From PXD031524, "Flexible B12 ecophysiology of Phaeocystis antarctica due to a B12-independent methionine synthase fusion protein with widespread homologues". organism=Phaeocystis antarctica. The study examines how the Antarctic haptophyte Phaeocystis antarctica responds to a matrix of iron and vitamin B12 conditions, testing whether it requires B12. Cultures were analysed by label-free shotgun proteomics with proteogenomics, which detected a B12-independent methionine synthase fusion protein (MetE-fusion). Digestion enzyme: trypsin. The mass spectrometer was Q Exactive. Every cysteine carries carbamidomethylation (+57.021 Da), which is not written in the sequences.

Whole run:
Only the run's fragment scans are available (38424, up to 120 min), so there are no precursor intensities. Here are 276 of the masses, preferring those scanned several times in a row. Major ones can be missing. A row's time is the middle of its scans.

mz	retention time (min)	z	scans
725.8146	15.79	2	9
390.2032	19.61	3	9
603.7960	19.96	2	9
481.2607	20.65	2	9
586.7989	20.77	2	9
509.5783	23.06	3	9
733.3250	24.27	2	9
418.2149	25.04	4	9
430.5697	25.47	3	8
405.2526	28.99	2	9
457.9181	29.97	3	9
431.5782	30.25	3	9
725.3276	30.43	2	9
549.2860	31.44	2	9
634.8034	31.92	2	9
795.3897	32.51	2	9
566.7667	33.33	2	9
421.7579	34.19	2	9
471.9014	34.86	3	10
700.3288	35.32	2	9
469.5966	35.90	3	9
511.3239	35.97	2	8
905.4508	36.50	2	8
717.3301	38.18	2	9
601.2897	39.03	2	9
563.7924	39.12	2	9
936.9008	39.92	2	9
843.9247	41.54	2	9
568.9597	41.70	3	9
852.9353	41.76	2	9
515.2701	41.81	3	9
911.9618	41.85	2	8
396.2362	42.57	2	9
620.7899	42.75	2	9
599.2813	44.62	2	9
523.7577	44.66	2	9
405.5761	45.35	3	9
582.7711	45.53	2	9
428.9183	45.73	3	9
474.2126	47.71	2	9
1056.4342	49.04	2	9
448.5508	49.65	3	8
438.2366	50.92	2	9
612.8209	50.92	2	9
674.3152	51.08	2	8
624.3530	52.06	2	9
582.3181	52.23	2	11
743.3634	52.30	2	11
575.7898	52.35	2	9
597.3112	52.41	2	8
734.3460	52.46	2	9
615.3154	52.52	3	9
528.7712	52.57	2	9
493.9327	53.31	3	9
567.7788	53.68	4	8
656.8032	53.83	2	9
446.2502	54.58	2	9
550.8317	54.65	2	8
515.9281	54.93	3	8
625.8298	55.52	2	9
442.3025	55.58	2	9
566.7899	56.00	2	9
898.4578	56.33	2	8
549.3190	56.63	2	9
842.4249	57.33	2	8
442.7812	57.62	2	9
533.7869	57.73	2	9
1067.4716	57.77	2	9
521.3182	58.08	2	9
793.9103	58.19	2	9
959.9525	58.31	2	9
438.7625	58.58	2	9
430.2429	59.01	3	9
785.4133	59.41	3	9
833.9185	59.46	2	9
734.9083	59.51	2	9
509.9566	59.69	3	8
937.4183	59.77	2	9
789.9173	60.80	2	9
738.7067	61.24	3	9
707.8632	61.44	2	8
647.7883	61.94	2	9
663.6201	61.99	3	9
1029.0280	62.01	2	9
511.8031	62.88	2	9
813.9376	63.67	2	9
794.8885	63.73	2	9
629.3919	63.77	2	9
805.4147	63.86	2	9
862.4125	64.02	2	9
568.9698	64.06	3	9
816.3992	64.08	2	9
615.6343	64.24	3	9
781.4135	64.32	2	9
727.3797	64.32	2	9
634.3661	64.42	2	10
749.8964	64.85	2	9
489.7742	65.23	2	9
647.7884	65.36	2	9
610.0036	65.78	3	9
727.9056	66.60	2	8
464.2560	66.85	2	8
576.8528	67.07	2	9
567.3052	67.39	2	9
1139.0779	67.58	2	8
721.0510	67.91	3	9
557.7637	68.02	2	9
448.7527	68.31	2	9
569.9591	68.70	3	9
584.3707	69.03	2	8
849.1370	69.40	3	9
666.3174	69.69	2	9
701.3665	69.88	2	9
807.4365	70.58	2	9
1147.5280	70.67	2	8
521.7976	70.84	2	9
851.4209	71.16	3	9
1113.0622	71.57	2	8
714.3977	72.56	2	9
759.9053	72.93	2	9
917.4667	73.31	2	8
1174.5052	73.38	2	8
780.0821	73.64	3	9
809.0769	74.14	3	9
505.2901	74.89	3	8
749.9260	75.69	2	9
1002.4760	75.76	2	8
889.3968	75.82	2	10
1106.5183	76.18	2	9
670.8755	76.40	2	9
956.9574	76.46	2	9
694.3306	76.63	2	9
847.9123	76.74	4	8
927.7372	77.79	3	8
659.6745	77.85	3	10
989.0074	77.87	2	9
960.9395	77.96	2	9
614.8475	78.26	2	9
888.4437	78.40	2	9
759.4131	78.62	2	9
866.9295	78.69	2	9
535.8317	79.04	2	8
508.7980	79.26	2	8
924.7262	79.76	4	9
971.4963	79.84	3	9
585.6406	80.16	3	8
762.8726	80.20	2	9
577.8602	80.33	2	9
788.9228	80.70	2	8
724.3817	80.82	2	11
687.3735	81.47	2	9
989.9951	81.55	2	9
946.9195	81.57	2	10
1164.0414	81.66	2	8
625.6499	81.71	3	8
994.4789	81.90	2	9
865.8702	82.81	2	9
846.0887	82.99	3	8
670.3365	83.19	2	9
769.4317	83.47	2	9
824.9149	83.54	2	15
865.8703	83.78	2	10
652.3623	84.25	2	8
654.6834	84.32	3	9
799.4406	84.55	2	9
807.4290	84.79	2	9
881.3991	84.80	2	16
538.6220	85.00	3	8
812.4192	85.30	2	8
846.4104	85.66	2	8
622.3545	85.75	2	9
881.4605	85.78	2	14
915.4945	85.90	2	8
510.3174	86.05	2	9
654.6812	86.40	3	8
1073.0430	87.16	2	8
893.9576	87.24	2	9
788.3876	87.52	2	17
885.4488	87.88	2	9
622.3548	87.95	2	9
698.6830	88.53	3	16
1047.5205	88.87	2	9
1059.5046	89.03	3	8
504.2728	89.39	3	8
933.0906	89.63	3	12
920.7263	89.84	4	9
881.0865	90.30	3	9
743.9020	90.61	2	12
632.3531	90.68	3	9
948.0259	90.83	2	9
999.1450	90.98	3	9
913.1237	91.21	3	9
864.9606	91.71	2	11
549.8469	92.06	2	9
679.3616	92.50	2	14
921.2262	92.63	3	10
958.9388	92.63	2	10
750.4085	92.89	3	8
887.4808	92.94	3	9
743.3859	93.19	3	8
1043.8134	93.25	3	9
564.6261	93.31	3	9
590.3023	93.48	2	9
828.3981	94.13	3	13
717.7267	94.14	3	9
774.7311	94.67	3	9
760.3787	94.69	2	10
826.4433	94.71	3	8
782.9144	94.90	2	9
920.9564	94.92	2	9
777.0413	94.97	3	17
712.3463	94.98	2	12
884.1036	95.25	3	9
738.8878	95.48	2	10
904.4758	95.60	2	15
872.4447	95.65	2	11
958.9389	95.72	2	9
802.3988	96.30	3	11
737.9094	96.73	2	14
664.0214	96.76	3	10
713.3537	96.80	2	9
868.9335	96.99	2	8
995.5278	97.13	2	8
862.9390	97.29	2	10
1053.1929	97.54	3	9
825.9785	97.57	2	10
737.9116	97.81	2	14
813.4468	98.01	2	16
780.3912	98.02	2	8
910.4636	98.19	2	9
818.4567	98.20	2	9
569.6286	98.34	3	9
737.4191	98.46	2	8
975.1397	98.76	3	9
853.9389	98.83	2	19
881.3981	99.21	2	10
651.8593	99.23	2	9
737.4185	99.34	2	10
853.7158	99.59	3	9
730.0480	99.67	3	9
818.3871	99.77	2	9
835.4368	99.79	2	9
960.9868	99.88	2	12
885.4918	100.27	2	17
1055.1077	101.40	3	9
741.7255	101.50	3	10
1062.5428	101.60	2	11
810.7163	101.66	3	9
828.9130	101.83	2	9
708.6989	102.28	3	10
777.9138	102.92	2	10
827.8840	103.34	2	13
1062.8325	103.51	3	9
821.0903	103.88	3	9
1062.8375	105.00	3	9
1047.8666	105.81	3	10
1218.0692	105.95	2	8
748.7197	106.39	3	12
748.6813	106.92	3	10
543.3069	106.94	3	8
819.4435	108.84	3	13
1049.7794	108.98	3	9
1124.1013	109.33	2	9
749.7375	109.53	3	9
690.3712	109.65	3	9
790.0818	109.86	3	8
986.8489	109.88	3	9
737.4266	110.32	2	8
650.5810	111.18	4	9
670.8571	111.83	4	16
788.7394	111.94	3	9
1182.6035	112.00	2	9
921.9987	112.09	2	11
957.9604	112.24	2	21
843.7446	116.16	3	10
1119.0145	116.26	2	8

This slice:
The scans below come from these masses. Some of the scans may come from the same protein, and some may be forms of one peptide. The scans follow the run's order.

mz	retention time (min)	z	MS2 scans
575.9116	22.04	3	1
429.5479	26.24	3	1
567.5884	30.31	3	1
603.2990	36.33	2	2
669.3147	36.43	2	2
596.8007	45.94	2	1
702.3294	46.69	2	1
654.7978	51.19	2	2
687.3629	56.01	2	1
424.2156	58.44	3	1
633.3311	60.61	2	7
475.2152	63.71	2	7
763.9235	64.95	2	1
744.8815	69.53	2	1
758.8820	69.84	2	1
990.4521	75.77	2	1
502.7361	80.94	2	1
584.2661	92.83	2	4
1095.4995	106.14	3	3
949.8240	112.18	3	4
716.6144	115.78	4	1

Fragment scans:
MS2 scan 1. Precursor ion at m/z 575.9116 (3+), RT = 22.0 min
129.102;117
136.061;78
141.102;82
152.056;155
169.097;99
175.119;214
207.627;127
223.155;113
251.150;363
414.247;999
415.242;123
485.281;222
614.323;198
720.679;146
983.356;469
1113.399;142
Proposed peptides:
1. HLEEEDDDEEAPAAR, high
Protein: Uncharacterized protein (PANT1444_LOCUS17394, A0A7S0HWE5)
Peak assignments: internal-AP-CO = 141.102 | internal-AP = 169.097 | y1 = 175.119 | y4²⁺ = 207.627 | a2 = 223.155 | b2 = 251.150 | y4 = 414.247 | y5 = 485.281 | y6 = 614.323 | b8 = 983.356

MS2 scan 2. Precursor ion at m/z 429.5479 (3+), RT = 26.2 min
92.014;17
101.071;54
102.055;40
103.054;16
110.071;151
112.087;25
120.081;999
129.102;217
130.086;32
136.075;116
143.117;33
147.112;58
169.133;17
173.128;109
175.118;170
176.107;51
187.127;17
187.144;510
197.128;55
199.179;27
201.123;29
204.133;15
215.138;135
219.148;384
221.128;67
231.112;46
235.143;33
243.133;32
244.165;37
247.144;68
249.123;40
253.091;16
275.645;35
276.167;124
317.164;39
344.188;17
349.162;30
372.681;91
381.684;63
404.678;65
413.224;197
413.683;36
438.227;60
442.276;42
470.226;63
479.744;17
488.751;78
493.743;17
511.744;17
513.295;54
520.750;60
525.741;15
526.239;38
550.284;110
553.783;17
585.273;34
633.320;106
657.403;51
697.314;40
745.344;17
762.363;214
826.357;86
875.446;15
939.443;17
Proposed peptides:
1. VFTIEM(+15.99)HHTR, very high
Protein: Tr-type G domain-containing protein (PANT1444_LOCUS10410, A0A7S0ELL7)
Peak assignments: imm E = 102.055 | imm H = 110.071 | imm R-NH3 = 112.087 | imm F = 120.081 | y1 = 175.118 | internal-TI-CO = 187.144 | internal-TI-H2O = 197.128 | internal-TI = 215.138 | a2 = 219.148 | internal-FT-CO = 221.128 | internal-FT-H2O = 231.112 | internal-IE = 243.133 | b2 = 247.144 | internal-FT = 249.123 | y4²⁺ = 275.645 | y2 = 276.167 | y5-CH4SO²⁺ = 317.164 | y5²⁺ = 349.162 | y6-CH4SO²⁺ = 381.684 | y6-H2O²⁺ = 404.678 | y3 = 413.224 | y6²⁺ = 413.683 | y7-CH4SO²⁺ = 438.227 | y7²⁺ = 470.226 | y8-CH4SO²⁺ = 488.751 | y8-H2O²⁺ = 511.744 | y8²⁺ = 520.750 | y4 = 550.284 | y9-H2O²⁺ = 585.273 | y5-CH4SO = 633.320 | y5 = 697.314 | y6-CH4SO = 762.363 | y6 = 826.357 | y7-CH4SO = 875.446 | y7 = 939.443

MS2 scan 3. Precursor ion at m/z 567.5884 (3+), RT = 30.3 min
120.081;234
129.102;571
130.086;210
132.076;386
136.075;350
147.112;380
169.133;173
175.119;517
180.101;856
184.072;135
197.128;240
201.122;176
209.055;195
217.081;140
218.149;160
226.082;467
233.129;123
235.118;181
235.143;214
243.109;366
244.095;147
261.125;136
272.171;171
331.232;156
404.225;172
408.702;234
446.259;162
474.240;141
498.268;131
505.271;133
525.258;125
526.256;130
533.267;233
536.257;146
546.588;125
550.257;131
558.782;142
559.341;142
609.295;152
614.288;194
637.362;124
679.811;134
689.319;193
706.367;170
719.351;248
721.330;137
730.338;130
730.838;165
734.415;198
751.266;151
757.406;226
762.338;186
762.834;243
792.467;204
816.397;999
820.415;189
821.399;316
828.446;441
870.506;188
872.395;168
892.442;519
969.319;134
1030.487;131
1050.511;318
Proposed peptides:
1. LM(+15.99)ENM(+15.99)PHPWEQTR, very high
Protein: MPN domain-containing protein (PANT1444_LOCUS16693, A0A7S0F341)
Peak assignments: y1 = 175.119 | b2-CH4SO = 197.128 | a2 = 233.129 | b2 = 261.125 | y3 = 404.225 | y6²⁺ = 408.702 | y4 = 533.267 | y5 = 719.351 | y6 = 816.397 | y8 = 1050.511
Looks chimeric with: NQADM(+15.99)IDLAK/2 at m/z 567.77, with y1 = 147.112 | y2 = 218.149 | b2 = 243.109 | y3 = 331.232 | y4 = 446.259 | y5 = 559.341 | y8 = 892.442

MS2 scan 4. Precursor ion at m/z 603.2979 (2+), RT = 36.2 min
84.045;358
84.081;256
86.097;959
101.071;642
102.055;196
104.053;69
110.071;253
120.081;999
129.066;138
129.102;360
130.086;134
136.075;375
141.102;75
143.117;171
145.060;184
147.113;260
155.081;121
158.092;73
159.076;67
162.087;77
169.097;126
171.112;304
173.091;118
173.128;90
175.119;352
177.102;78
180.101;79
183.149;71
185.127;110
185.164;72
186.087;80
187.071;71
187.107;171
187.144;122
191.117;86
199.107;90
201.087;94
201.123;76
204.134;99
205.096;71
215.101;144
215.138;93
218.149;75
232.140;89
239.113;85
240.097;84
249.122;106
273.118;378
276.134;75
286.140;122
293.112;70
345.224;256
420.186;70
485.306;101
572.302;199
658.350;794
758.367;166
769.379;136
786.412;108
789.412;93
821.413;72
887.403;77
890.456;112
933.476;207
Proposed peptides:
1. SGQFQPTDLGR, very high
Protein: Helicase C-terminal domain-containing protein (PANT1444_LOCUS15774, A0A7S0F2S2)
Peak assignments: imm Q-NH3 = 84.045 | imm L/I = 86.097 | imm Q = 101.071 | imm F = 120.081 | b2 = 145.060 | y1-NH3 = 158.092 | y1 = 175.119 | y2 = 232.140 | b3 = 273.118 | internal-DLG = 286.140 | y3 = 345.224 | b4 = 420.186 | y6 = 658.350 | y7-NH3 = 769.379 | y7 = 786.412 | y8 = 933.476

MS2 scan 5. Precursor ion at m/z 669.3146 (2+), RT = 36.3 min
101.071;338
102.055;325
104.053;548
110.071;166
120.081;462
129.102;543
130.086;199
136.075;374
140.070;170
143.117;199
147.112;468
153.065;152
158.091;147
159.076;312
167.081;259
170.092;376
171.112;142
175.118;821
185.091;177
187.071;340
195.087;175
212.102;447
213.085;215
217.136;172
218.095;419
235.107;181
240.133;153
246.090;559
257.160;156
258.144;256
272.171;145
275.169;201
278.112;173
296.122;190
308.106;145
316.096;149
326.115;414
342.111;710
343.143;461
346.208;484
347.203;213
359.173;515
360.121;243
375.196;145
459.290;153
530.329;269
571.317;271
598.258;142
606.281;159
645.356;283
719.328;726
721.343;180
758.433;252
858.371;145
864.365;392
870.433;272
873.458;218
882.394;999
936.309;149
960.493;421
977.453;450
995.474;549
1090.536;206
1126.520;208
Proposed peptides:
1. NPMLYGASEAER, high
Protein: Helicase C-terminal domain-containing protein (PANT1444_LOCUS15774, A0A7S0F2S2)
Peak assignments: imm E = 102.055 | imm M = 104.053 | imm Y = 136.075 | y1-NH3 = 158.091 | y1 = 175.118 | b2 = 212.102 | b3-NH3 = 326.115 | b3 = 343.143 | y3 = 375.196 | y7 = 719.328 | y8 = 882.394 | y9 = 995.474 | y10 = 1126.520

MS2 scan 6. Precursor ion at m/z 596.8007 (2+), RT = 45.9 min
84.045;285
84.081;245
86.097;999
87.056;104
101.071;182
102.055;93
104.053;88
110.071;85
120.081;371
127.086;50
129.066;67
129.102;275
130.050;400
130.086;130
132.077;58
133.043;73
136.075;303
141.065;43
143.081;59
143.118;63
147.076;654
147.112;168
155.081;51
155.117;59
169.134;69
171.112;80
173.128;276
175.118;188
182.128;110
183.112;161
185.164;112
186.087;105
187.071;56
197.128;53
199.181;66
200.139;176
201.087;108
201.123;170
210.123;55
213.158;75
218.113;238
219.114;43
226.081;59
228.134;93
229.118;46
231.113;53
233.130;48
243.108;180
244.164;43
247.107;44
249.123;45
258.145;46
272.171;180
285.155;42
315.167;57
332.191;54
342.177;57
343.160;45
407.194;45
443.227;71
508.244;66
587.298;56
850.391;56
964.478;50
Proposed peptides:
1. SLNQVGQFTAQ, very high
Protein: Tr-type G domain-containing protein (PANT1444_LOCUS10410, A0A7S0ELL7)
Peak assignments: imm Q-NH3 = 84.045 | imm L/I = 86.097 | imm N = 87.056 | imm Q = 101.071 | imm F = 120.081 | y1-H2O = 129.066 | y1-NH3 = 130.050 | y1 = 147.076 | a2 = 173.128 | b2-H2O = 183.112 | internal-GQ = 186.087 | internal-LN-CO = 200.139 | y2-NH3 = 201.087 | b2 = 201.123 | y2 = 218.113 | internal-LN = 228.134 | internal-FT-H2O = 231.113 | internal-NQ = 243.108 | internal-FT = 249.123 | internal-QVG = 285.155 | b3 = 315.167 | internal-NQV = 342.177 | b4 = 443.227

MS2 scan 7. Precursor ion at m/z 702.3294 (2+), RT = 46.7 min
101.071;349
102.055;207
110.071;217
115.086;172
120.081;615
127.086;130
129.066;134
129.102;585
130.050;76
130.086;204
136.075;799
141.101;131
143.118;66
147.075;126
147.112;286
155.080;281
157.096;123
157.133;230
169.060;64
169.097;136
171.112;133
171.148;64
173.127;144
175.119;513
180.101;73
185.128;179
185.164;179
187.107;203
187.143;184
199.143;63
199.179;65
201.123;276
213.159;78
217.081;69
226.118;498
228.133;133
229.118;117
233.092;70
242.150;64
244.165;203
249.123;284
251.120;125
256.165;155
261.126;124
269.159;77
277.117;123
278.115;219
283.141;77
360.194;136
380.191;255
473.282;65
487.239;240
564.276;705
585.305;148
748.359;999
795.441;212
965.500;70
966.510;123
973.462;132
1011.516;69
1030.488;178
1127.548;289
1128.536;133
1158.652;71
Proposed peptides:
1. FEPGPQPEEAFR, high
Protein: Mannosyltransferase (PANT1444_LOCUS12211, A0A7S0ERF4)
Peak assignments: imm Q = 101.071 | imm E = 102.055 | imm F = 120.081 | y1 = 175.119 | a2 = 249.123 | b2 = 277.117 | internal-GPQ = 283.141 | internal-PGPQ = 380.191 | y8²⁺ = 487.239 | y10²⁺ = 564.276 | y6 = 748.359 | y8 = 973.462 | y9 = 1030.488 | y10 = 1127.548

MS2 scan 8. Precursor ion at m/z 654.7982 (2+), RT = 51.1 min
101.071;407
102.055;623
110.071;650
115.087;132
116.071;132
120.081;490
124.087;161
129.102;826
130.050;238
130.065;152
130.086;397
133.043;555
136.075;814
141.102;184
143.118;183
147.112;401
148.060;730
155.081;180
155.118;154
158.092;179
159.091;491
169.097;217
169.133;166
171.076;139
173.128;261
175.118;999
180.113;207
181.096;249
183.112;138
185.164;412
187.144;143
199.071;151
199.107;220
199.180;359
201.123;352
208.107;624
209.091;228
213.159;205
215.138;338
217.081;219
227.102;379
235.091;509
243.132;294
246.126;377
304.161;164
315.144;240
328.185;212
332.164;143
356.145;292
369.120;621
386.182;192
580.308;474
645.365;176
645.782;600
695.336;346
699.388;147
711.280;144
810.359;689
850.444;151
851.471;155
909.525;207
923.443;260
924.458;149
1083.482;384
Proposed peptides:
1. QPCIDDYIER, very high
Protein: MGS-like domain-containing protein (PANT1444_LOCUS1874, A0A7S0DZE2)
Peak assignments: a1 = 101.071 | imm E = 102.055 | imm C(cam) = 133.043 | imm Y = 136.075 | y1-NH3 = 158.092 | y1 = 175.118 | b2-H2O = 208.107 | b2-NH3 = 209.091 | y2 = 304.161 | b3-NH3 = 369.120 | y4 = 580.308 | y5 = 695.336 | b6-H2O = 711.280 | y6 = 810.359 | y7 = 923.443 | y8 = 1083.482

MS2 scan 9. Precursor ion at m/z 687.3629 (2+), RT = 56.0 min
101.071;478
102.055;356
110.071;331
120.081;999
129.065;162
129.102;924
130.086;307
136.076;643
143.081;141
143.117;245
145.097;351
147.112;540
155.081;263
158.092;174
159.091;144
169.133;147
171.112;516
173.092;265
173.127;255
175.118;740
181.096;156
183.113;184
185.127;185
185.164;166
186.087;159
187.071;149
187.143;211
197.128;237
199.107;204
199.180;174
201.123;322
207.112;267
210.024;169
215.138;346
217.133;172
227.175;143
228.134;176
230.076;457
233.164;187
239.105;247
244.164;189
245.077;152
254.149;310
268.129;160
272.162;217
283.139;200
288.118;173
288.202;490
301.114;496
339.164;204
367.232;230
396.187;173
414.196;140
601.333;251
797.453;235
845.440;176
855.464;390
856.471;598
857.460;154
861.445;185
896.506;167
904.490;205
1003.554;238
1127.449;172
Proposed peptides:
1. DNALVIM(+15.99)PESIR, high
Protein: UBP-type domain-containing protein (PANT1444_LOCUS8074, A0A7S0EFK3)
Peak assignments: imm E = 102.055 | y1-NH3 = 158.092 | y1 = 175.118 | b2 = 230.076 | y2 = 288.202 | b3 = 301.114 | b4-H2O = 396.187 | b4 = 414.196 | y5 = 601.333 | y7-CH4SO = 797.453 | y7 = 861.445

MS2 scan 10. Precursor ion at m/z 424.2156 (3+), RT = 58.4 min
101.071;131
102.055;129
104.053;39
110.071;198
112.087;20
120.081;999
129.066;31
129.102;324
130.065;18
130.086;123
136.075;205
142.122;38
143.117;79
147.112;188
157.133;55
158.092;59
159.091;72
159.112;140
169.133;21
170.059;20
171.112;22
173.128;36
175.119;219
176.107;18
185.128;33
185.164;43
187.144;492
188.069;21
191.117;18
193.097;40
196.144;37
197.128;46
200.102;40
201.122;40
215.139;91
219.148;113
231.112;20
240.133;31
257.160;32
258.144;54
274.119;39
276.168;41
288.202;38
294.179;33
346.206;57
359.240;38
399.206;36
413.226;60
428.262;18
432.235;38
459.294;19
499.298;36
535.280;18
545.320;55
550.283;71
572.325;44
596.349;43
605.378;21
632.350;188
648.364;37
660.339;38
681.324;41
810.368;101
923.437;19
Compared with scan 2, the neutral mass is about 16.00 Da lighter. Recurring here: scan 2's y1, y2, y3 and y4. Moved by the same mass: scan 2's y5 to 681.324, y6 to 810.368.
Proposed peptides:
1. VFTIEMHHTR, very high
Protein: Tr-type G domain-containing protein (PANT1444_LOCUS10410, A0A7S0ELL7)
Peak assignments: imm E = 102.055 | imm M = 104.053 | imm H = 110.071 | imm R-NH3 = 112.087 | imm F = 120.081 | y1-NH3 = 158.092 | y1 = 175.119 | a2 = 219.148 | y2 = 276.168 | y3 = 413.226 | y4 = 550.283 | y5 = 681.324 | y6 = 810.368

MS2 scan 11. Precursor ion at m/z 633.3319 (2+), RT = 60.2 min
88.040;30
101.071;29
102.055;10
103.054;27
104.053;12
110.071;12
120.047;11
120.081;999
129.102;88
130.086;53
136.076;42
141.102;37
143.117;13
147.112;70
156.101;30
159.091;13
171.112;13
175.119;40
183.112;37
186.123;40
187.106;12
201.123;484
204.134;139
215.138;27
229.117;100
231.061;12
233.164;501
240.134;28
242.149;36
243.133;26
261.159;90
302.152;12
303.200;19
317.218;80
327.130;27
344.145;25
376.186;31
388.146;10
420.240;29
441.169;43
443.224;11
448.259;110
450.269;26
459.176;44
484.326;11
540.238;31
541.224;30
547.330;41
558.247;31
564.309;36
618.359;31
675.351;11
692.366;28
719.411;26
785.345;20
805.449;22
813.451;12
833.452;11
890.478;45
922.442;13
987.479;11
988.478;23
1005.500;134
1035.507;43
Proposed peptides:
1. FLDGNTAVMLGK, very high
Protein: Tr-type G domain-containing protein (PANT1444_LOCUS10410, A0A7S0ELL7)
Peak assignments: imm D = 88.040 | imm M = 104.053 | imm F = 120.081 | y1-H2O = 129.102 | y1-NH3 = 130.086 | internal-AV-CO = 143.117 | y1 = 147.112 | internal-AV = 171.112 | y2-H2O = 186.123 | y2-NH3 = 187.106 | internal-LD-CO = 201.123 | y2 = 204.134 | internal-LD = 229.117 | a2 = 233.164 | b2 = 261.159 | internal-AVM = 302.152 | y3 = 317.218 | b3 = 376.186 | internal-DGNT = 388.146 | y4 = 448.259 | y5 = 547.330 | y6 = 618.359 | y7 = 719.411 | y8 = 833.452 | y9 = 890.478 | y10-NH3 = 988.478 | y10 = 1005.500

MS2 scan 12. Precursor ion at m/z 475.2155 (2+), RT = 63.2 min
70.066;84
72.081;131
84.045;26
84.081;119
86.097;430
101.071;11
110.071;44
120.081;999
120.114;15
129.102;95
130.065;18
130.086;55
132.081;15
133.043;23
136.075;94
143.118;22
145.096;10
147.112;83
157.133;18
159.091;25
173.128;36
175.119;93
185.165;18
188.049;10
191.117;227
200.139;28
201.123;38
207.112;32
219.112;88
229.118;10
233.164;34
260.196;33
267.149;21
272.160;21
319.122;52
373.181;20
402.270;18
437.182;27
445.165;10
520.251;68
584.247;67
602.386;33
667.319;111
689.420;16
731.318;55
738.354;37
Proposed peptides:
1. FAFFM(+15.99)DR, low
Protein: Tr-type G domain-containing protein (PANT1444_LOCUS10410, A0A7S0ELL7), if the peptide is right
Peak assignments: imm F = 120.081 | y1 = 175.119 | a2 = 191.117 | b2 = 219.112 | y3-CH4SO = 373.181 | y3 = 437.182 | y4-CH4SO = 520.251 | y4 = 584.247 | y5-CH4SO = 667.319 | y5 = 731.318 | y6-CH4SO = 738.354

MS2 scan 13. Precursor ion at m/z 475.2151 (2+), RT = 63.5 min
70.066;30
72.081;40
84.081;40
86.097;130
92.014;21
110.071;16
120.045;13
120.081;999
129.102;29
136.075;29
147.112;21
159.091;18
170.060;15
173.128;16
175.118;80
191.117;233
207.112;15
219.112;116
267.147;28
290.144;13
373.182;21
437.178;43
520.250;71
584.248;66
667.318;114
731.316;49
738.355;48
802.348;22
Proposed peptides:
1. FAFFM(+15.99)DR, very high
Protein: Tr-type G domain-containing protein (PANT1444_LOCUS10410, A0A7S0ELL7)
Peak assignments: imm F = 120.081 | y1 = 175.118 | a2 = 191.117 | b2 = 219.112 | y2 = 290.144 | y3-CH4SO = 373.182 | y3 = 437.178 | y4-CH4SO = 520.250 | y4 = 584.248 | y5-CH4SO = 667.318 | y5 = 731.316 | y6-CH4SO = 738.355 | y6 = 802.348

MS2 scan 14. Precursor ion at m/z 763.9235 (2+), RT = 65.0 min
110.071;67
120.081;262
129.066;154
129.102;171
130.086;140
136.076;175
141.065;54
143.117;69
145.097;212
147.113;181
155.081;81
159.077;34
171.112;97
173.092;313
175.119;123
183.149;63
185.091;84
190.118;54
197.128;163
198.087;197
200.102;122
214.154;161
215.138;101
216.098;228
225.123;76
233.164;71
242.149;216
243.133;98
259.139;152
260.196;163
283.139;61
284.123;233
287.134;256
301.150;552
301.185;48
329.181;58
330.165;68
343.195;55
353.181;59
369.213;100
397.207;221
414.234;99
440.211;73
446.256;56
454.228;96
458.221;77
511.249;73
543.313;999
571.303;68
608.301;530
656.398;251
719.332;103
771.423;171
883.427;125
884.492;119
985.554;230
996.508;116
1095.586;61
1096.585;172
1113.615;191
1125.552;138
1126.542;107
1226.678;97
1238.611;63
Proposed peptides:
1. TAQIQTLDIPGEIK, very high
Protein: Tr-type G domain-containing protein (PANT1444_LOCUS10410, A0A7S0ELL7)
Peak assignments: y1-H2O = 129.102 | y1-NH3 = 130.086 | a2 = 145.097 | y1 = 147.113 | b2-H2O = 155.081 | b2 = 173.092 | internal-TL-H2O = 197.128 | internal-AQ = 200.102 | internal-QI-CO = 214.154 | internal-TL = 215.138 | internal-EI-H2O = 225.123 | internal-QI = 242.149 | internal-EI = 243.133 | y2 = 260.196 | b3-H2O = 283.139 | b3-NH3 = 284.123 | b3 = 301.150 | internal-TLD = 330.165 | internal-IQT = 343.195 | b4-NH3 = 397.207 | b4 = 414.234 | y4 = 446.256 | internal-QTLD = 458.221 | y5 = 543.313 | y6 = 656.398 | y7 = 771.423 | y9 = 985.554 | y10-NH3 = 1096.585 | y10 = 1113.615

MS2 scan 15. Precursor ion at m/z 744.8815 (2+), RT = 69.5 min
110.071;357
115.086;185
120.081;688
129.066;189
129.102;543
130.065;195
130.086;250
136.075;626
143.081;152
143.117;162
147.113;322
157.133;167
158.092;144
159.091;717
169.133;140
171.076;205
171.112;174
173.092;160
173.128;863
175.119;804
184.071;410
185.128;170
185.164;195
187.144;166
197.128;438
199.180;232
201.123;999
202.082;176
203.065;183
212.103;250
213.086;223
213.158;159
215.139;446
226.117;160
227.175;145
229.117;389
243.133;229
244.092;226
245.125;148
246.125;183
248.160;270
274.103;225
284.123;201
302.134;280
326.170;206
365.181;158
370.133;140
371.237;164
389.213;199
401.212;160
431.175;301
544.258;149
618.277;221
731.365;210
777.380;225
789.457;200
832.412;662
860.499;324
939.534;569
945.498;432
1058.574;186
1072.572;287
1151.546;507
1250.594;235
Proposed peptides:
1. SDVELITLNDVDR, very high
Protein: Semialdehyde dehydrogenase NAD-binding domain-containing protein (PANT1444_LOCUS15168, A0A7S0F0Q3)
Peak assignments: y1-NH3 = 158.092 | y1 = 175.119 | b2 = 203.065 | b3-H2O = 284.123 | b3 = 302.134 | y3 = 389.213 | b4 = 431.175 | b5 = 544.258 | y5 = 618.277 | y6 = 731.365 | y7 = 832.412 | y8 = 945.498 | y9 = 1058.574

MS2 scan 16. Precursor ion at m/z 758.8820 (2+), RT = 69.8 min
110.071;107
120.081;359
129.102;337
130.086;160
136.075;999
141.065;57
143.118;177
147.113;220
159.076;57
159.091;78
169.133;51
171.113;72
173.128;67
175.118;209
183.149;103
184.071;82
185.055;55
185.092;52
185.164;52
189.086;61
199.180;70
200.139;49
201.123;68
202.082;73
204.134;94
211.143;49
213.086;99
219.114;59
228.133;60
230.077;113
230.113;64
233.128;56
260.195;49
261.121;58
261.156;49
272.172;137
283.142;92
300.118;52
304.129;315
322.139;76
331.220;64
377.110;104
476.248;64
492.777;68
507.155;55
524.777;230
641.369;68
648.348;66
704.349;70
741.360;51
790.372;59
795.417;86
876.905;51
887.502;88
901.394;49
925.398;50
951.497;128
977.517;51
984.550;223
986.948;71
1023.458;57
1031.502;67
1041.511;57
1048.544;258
Proposed peptides:
1. GTYFPPIAM(+15.99)VGYGK, high
Protein: Uncharacterized protein (PANT1444_LOCUS9511, A0A7S0EJA9)
Peak assignments: imm F = 120.081 | y1-H2O = 129.102 | y1-NH3 = 130.086 | imm Y = 136.075 | b2-H2O = 141.065 | y1 = 147.113 | b2 = 159.076 | internal-PI-CO = 183.149 | y2 = 204.134 | internal-PI = 211.143 | b3-H2O = 304.129 | b3 = 322.139 | y9²⁺ = 476.248 | y10-CH4SO²⁺ = 492.777 | y10²⁺ = 524.777 | y7 = 741.360 | y9 = 951.497 | y10-CH4SO = 984.550 | y10 = 1048.544

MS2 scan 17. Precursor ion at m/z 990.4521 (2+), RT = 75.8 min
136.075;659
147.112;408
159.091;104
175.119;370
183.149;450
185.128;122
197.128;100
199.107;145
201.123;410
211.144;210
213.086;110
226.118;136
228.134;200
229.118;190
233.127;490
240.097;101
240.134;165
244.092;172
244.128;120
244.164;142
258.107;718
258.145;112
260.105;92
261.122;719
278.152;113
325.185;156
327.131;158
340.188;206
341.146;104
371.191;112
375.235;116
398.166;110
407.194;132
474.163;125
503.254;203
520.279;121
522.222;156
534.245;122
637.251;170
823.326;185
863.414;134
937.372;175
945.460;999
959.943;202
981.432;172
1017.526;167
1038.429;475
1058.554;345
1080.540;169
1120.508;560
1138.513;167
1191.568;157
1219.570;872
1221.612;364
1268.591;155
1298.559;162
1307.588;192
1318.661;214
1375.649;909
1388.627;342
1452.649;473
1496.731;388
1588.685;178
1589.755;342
Proposed peptides:
1. DGAM(+15.99)TLGVVEGAESLAQCR, high
Protein: Uncharacterized protein (PANT1444_LOCUS9511, A0A7S0EJA9)
Peak assignments: y1 = 175.119 | b3 = 244.092 | b4-CH4SO = 327.131 | b5-H2O = 474.163 | y4 = 534.245 | y7 = 863.414 | y10 = 1120.508 | y11 = 1219.570 | y12 = 1318.661 | y13 = 1375.649
Looks chimeric with: AADILSSTYLPTEQDSLR/2 at m/z 990.50, with b3 = 258.107 | b4 = 371.191 | y3 = 375.235 | y8 = 945.460 | y9 = 1058.554 | y10 = 1221.612

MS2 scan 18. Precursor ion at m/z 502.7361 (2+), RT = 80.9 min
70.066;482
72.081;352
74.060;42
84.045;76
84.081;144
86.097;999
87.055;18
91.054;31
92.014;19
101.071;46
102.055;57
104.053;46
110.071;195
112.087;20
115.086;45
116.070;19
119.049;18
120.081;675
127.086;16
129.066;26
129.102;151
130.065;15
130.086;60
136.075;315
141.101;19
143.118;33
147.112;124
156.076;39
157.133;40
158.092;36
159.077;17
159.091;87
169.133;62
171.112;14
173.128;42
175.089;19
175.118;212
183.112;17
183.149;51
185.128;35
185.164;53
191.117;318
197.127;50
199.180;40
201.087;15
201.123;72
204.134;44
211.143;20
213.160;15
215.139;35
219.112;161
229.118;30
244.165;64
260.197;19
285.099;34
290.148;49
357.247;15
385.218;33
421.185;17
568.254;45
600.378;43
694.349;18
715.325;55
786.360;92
Proposed peptides:
1. AFAFFMDR, moderate
Protein: Tr-type G domain-containing protein (PANT1444_LOCUS10410, A0A7S0ELL7), if the peptide is right
Peak assignments: imm M = 104.053 | imm R-NH3 = 112.087 | imm F = 120.081 | y1-NH3 = 158.092 | y1 = 175.118 | a2 = 191.117 | b2 = 219.112 | b3 = 290.148 | y3 = 421.185 | y4 = 568.254 | b6 = 715.325 | y6 = 786.360

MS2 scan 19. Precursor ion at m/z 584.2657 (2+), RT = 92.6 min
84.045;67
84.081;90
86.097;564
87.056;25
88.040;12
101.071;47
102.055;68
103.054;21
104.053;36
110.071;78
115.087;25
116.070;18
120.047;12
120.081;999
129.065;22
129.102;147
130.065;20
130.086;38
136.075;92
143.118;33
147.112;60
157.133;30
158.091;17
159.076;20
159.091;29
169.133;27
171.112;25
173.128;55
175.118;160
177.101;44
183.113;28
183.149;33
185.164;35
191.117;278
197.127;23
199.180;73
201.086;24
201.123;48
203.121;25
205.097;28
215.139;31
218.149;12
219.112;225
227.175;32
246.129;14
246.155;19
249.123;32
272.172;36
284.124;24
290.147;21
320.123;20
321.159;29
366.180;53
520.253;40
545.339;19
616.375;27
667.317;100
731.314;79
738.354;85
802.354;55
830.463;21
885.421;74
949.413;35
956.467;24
Against scan 13, this peptide measures about 218.10 Da heavier. Shared peaks include that scan's b2, y1, y2, y5 and y6.
Proposed peptides:
1. FAFAFFM(+15.99)DR, very high
Protein: Tr-type G domain-containing protein (PANT1444_LOCUS10410, A0A7S0ELL7)
Peak assignments: imm D = 88.040 | imm M = 104.053 | imm F = 120.081 | y1-NH3 = 158.091 | y1 = 175.118 | a2 = 191.117 | b2 = 219.112 | y2 = 290.147 | b3 = 366.180 | y4-CH4SO = 520.253 | y5-CH4SO = 667.317 | y5 = 731.314 | y6-CH4SO = 738.354 | y6 = 802.354 | y7-CH4SO = 885.421 | y7 = 949.413

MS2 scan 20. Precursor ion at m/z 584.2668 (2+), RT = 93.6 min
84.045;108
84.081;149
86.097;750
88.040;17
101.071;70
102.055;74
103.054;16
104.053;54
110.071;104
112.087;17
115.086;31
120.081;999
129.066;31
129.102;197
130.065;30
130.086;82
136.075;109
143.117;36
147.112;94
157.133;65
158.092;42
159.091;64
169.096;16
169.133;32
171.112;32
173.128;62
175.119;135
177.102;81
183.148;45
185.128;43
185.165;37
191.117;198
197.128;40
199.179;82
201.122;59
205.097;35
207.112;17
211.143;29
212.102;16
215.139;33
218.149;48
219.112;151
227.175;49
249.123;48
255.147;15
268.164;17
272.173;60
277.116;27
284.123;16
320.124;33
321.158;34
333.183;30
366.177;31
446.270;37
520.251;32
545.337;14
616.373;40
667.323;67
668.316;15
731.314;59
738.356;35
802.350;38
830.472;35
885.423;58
Proposed peptides:
1. FAFAFFM(+15.99)DR, very low
Protein: Tr-type G domain-containing protein (PANT1444_LOCUS10410, A0A7S0ELL7), if the peptide is right
Peak assignments: imm D = 88.040 | imm M = 104.053 | imm R-NH3 = 112.087 | imm F = 120.081 | y1-NH3 = 158.092 | y1 = 175.119 | a2 = 191.117 | b2 = 219.112 | b3 = 366.177 | y4-CH4SO = 520.251 | y5 = 731.314 | y6-CH4SO = 738.356 | y6 = 802.350 | y7-CH4SO = 885.423

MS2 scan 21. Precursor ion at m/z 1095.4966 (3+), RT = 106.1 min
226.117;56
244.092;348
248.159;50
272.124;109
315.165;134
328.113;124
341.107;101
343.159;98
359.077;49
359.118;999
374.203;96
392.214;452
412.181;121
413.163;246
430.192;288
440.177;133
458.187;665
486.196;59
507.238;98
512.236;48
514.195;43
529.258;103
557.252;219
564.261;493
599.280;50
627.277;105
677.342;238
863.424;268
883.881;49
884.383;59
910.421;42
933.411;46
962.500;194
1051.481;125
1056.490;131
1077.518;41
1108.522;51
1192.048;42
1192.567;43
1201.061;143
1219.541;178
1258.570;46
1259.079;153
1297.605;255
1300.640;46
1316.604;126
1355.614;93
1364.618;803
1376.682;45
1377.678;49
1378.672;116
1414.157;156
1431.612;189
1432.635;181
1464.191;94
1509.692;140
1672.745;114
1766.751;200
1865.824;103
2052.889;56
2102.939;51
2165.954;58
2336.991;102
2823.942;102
Proposed peptides:
1. DAGDVVPDDWLW(+15.99)ARYPDGYDVWLGDGSTK, moderate
Protein: Uncharacterized protein (PANT1444_LOCUS4317, A0A7S0E5Z5), if the peptide is right
Peak assignments: b3 = 244.092 | y2 = 248.159 | internal-GDV = 272.124 | internal-PDD = 328.113 | b4-H2O = 341.107 | internal-AGDV = 343.159 | b4 = 359.118 | y4-H2O = 374.203 | y4 = 392.214 | a5 = 430.192 | b5-H2O = 440.177 | b5 = 458.187 | y5 = 507.238 | internal-PDDW = 514.195 | a6 = 529.258 | b6 = 557.252 | y6 = 564.261 | internal-PDDWL = 627.277 | y7 = 677.342 | y8 = 863.424 | y9 = 962.500 | y18²⁺ = 1051.481 | y10 = 1077.518 | y20-H2O²⁺ = 1192.048 | y20²⁺ = 1201.061 | y21²⁺ = 1258.570 | y12 = 1297.605 | y23-H2O²⁺ = 1355.614 | y23²⁺ = 1364.618 | y24²⁺ = 1414.157 | y14 = 1509.692 | y15 = 1672.745

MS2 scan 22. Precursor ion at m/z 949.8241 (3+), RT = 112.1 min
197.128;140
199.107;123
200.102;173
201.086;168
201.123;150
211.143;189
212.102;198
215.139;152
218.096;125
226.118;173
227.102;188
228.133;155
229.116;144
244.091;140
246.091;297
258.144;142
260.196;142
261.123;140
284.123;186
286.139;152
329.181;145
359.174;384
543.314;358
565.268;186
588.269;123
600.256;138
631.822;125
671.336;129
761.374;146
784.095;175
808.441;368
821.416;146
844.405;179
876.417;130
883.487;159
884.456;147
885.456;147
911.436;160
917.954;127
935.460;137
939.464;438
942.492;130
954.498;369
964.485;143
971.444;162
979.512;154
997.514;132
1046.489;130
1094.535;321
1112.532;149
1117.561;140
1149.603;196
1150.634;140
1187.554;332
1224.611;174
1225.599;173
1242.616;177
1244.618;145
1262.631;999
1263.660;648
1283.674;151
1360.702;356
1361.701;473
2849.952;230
Proposed peptides:
1. NMISGAAQADVALLMVPADGNFTTAIQK, high
Protein: Tr-type G domain-containing protein (PANT1444_LOCUS10410, A0A7S0ELL7)
Peak assignments: internal-GAA = 200.102 | a2 = 218.096 | internal-ADG = 244.091 | b2 = 246.091 | y2-NH3 = 258.144 | internal-PAD = 284.123 | internal-ADV = 286.139 | internal-ISGA = 329.181 | b3 = 359.174 | y5-NH3 = 543.314 | y12²⁺ = 631.822 | y7 = 808.441 | b9 = 844.405 | y9 = 979.512 | y10 = 1094.535 | b13-H2O = 1224.611 | b13-NH3 = 1225.599 | b13 = 1242.616 | y12-H2O = 1244.618 | y12 = 1262.631 | y13 = 1361.701

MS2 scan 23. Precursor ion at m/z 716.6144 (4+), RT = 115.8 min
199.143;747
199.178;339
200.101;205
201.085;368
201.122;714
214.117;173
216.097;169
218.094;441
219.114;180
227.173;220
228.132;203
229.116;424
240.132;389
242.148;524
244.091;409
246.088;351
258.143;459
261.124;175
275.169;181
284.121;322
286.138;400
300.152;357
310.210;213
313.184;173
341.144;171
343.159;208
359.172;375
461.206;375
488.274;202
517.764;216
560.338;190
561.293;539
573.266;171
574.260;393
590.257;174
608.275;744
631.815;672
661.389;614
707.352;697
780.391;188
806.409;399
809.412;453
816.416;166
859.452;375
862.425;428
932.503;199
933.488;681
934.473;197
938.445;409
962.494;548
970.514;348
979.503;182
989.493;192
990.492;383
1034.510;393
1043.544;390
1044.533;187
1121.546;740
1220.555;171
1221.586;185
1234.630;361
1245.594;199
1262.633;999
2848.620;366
Against scan 22, this peptide measures about 15.98 Da heavier. Shared peaks include that scan's b2, b3, y9, y12 and y12²⁺.
Proposed peptides:
1. NMISGAAQADVALLM(+15.99)VPADGNFTTAIQK, high
Protein: Tr-type G domain-containing protein (PANT1444_LOCUS10410, A0A7S0ELL7)
Peak assignments: internal-GAA = 200.101 | internal-SGA = 216.097 | a2 = 218.094 | internal-ADG = 244.091 | b2 = 246.088 | y2-NH3 = 258.143 | y2 = 275.169 | internal-PAD = 284.121 | internal-ADV = 286.138 | internal-AIQ = 313.184 | internal-PADG = 341.144 | b3 = 359.172 | y5 = 560.338 | b6 = 574.260 | y12²⁺ = 631.815 | y6 = 661.389 | y16-NH3²⁺ = 859.452 | y9-NH3 = 962.494 | y9 = 979.503 | y12-NH3 = 1245.594 | y12 = 1262.633

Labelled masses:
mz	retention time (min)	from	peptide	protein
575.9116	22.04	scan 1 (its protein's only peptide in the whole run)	HLEEEDDDEEAPAAR	Uncharacterized protein (A0A7S0HWE5) (rests on one peptide)
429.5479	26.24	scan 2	VFTIEM(+15.99)HHTR	Tr-type G domain-containing protein (A0A7S0ELL7)
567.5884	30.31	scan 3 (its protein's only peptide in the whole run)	LM(+15.99)ENM(+15.99)PHPWEQTR	MPN domain-containing protein (A0A7S0F341) (rests on one peptide)
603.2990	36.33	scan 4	SGQFQPTDLGR	Helicase C-terminal domain-containing protein (A0A7S0F2S2)
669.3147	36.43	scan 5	NPMLYGASEAER	Helicase C-terminal domain-containing protein (A0A7S0F2S2)
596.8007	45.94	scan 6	SLNQVGQFTAQ	Tr-type G domain-containing protein (A0A7S0ELL7)
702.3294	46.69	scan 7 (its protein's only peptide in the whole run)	FEPGPQPEEAFR	Mannosyltransferase (A0A7S0ERF4) (rests on one peptide)
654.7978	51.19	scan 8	QPCIDDYIER	MGS-like domain-containing protein (A0A7S0DZE2)
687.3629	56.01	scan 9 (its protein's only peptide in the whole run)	DNALVIM(+15.99)PESIR	UBP-type domain-containing protein (A0A7S0EFK3) (rests on one peptide)
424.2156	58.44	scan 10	VFTIEMHHTR	Tr-type G domain-containing protein (A0A7S0ELL7)
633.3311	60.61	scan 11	FLDGNTAVMLGK	Tr-type G domain-containing protein (A0A7S0ELL7)
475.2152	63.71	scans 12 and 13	FAFFM(+15.99)DR	Tr-type G domain-containing protein (A0A7S0ELL7)
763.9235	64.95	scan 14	TAQIQTLDIPGEIK	Tr-type G domain-containing protein (A0A7S0ELL7)
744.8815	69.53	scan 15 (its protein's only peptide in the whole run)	SDVELITLNDVDR	Semialdehyde dehydrogenase NAD-binding domain-containing protein (A0A7S0F0Q3) (rests on one peptide)
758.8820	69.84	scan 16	GTYFPPIAM(+15.99)VGYGK	Uncharacterized protein (A0A7S0EJA9)
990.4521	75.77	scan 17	DGAM(+15.99)TLGVVEGAESLAQCR	Uncharacterized protein (A0A7S0EJA9)
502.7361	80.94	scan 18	AFAFFMDR (uncertain)	Tr-type G domain-containing protein (A0A7S0ELL7), if the peptide is right
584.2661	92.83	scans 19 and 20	FAFAFFM(+15.99)DR	Tr-type G domain-containing protein (A0A7S0ELL7)
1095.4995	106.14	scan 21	DAGDVVPDDWLW(+15.99)ARYPDGYDVWLGDGSTK (uncertain)	Uncharacterized protein (A0A7S0E5Z5), if the peptide is right
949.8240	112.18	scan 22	NMISGAAQADVALLMVPADGNFTTAIQK	Tr-type G domain-containing protein (A0A7S0ELL7)
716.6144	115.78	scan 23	NMISGAAQADVALLM(+15.99)VPADGNFTTAIQK	Tr-type G domain-containing protein (A0A7S0ELL7)

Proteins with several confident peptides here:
- Scans 2, 6, 10, 11, 13, 14, 19, 22 and 23: 7 peptides of Tr-type G domain-containing protein (PANT1444_LOCUS10410, A0A7S0ELL7). These scans cover residues 55-63, 102-129, 310-319, 355-376 and 448-459 of its 479 residues. Scans 12, 18 and 20 may belong here too.
- Scans 4 and 5: 2 peptides of Helicase C-terminal domain-containing protein (PANT1444_LOCUS15774, A0A7S0F2S2). These scans cover residues 179-190 and 223-233 of its 327 residues.
- Scans 16 and 17: 2 peptides of Uncharacterized protein (PANT1444_LOCUS9511, A0A7S0EJA9). These scans cover residues 47-65 and 95-108 of its 114 residues.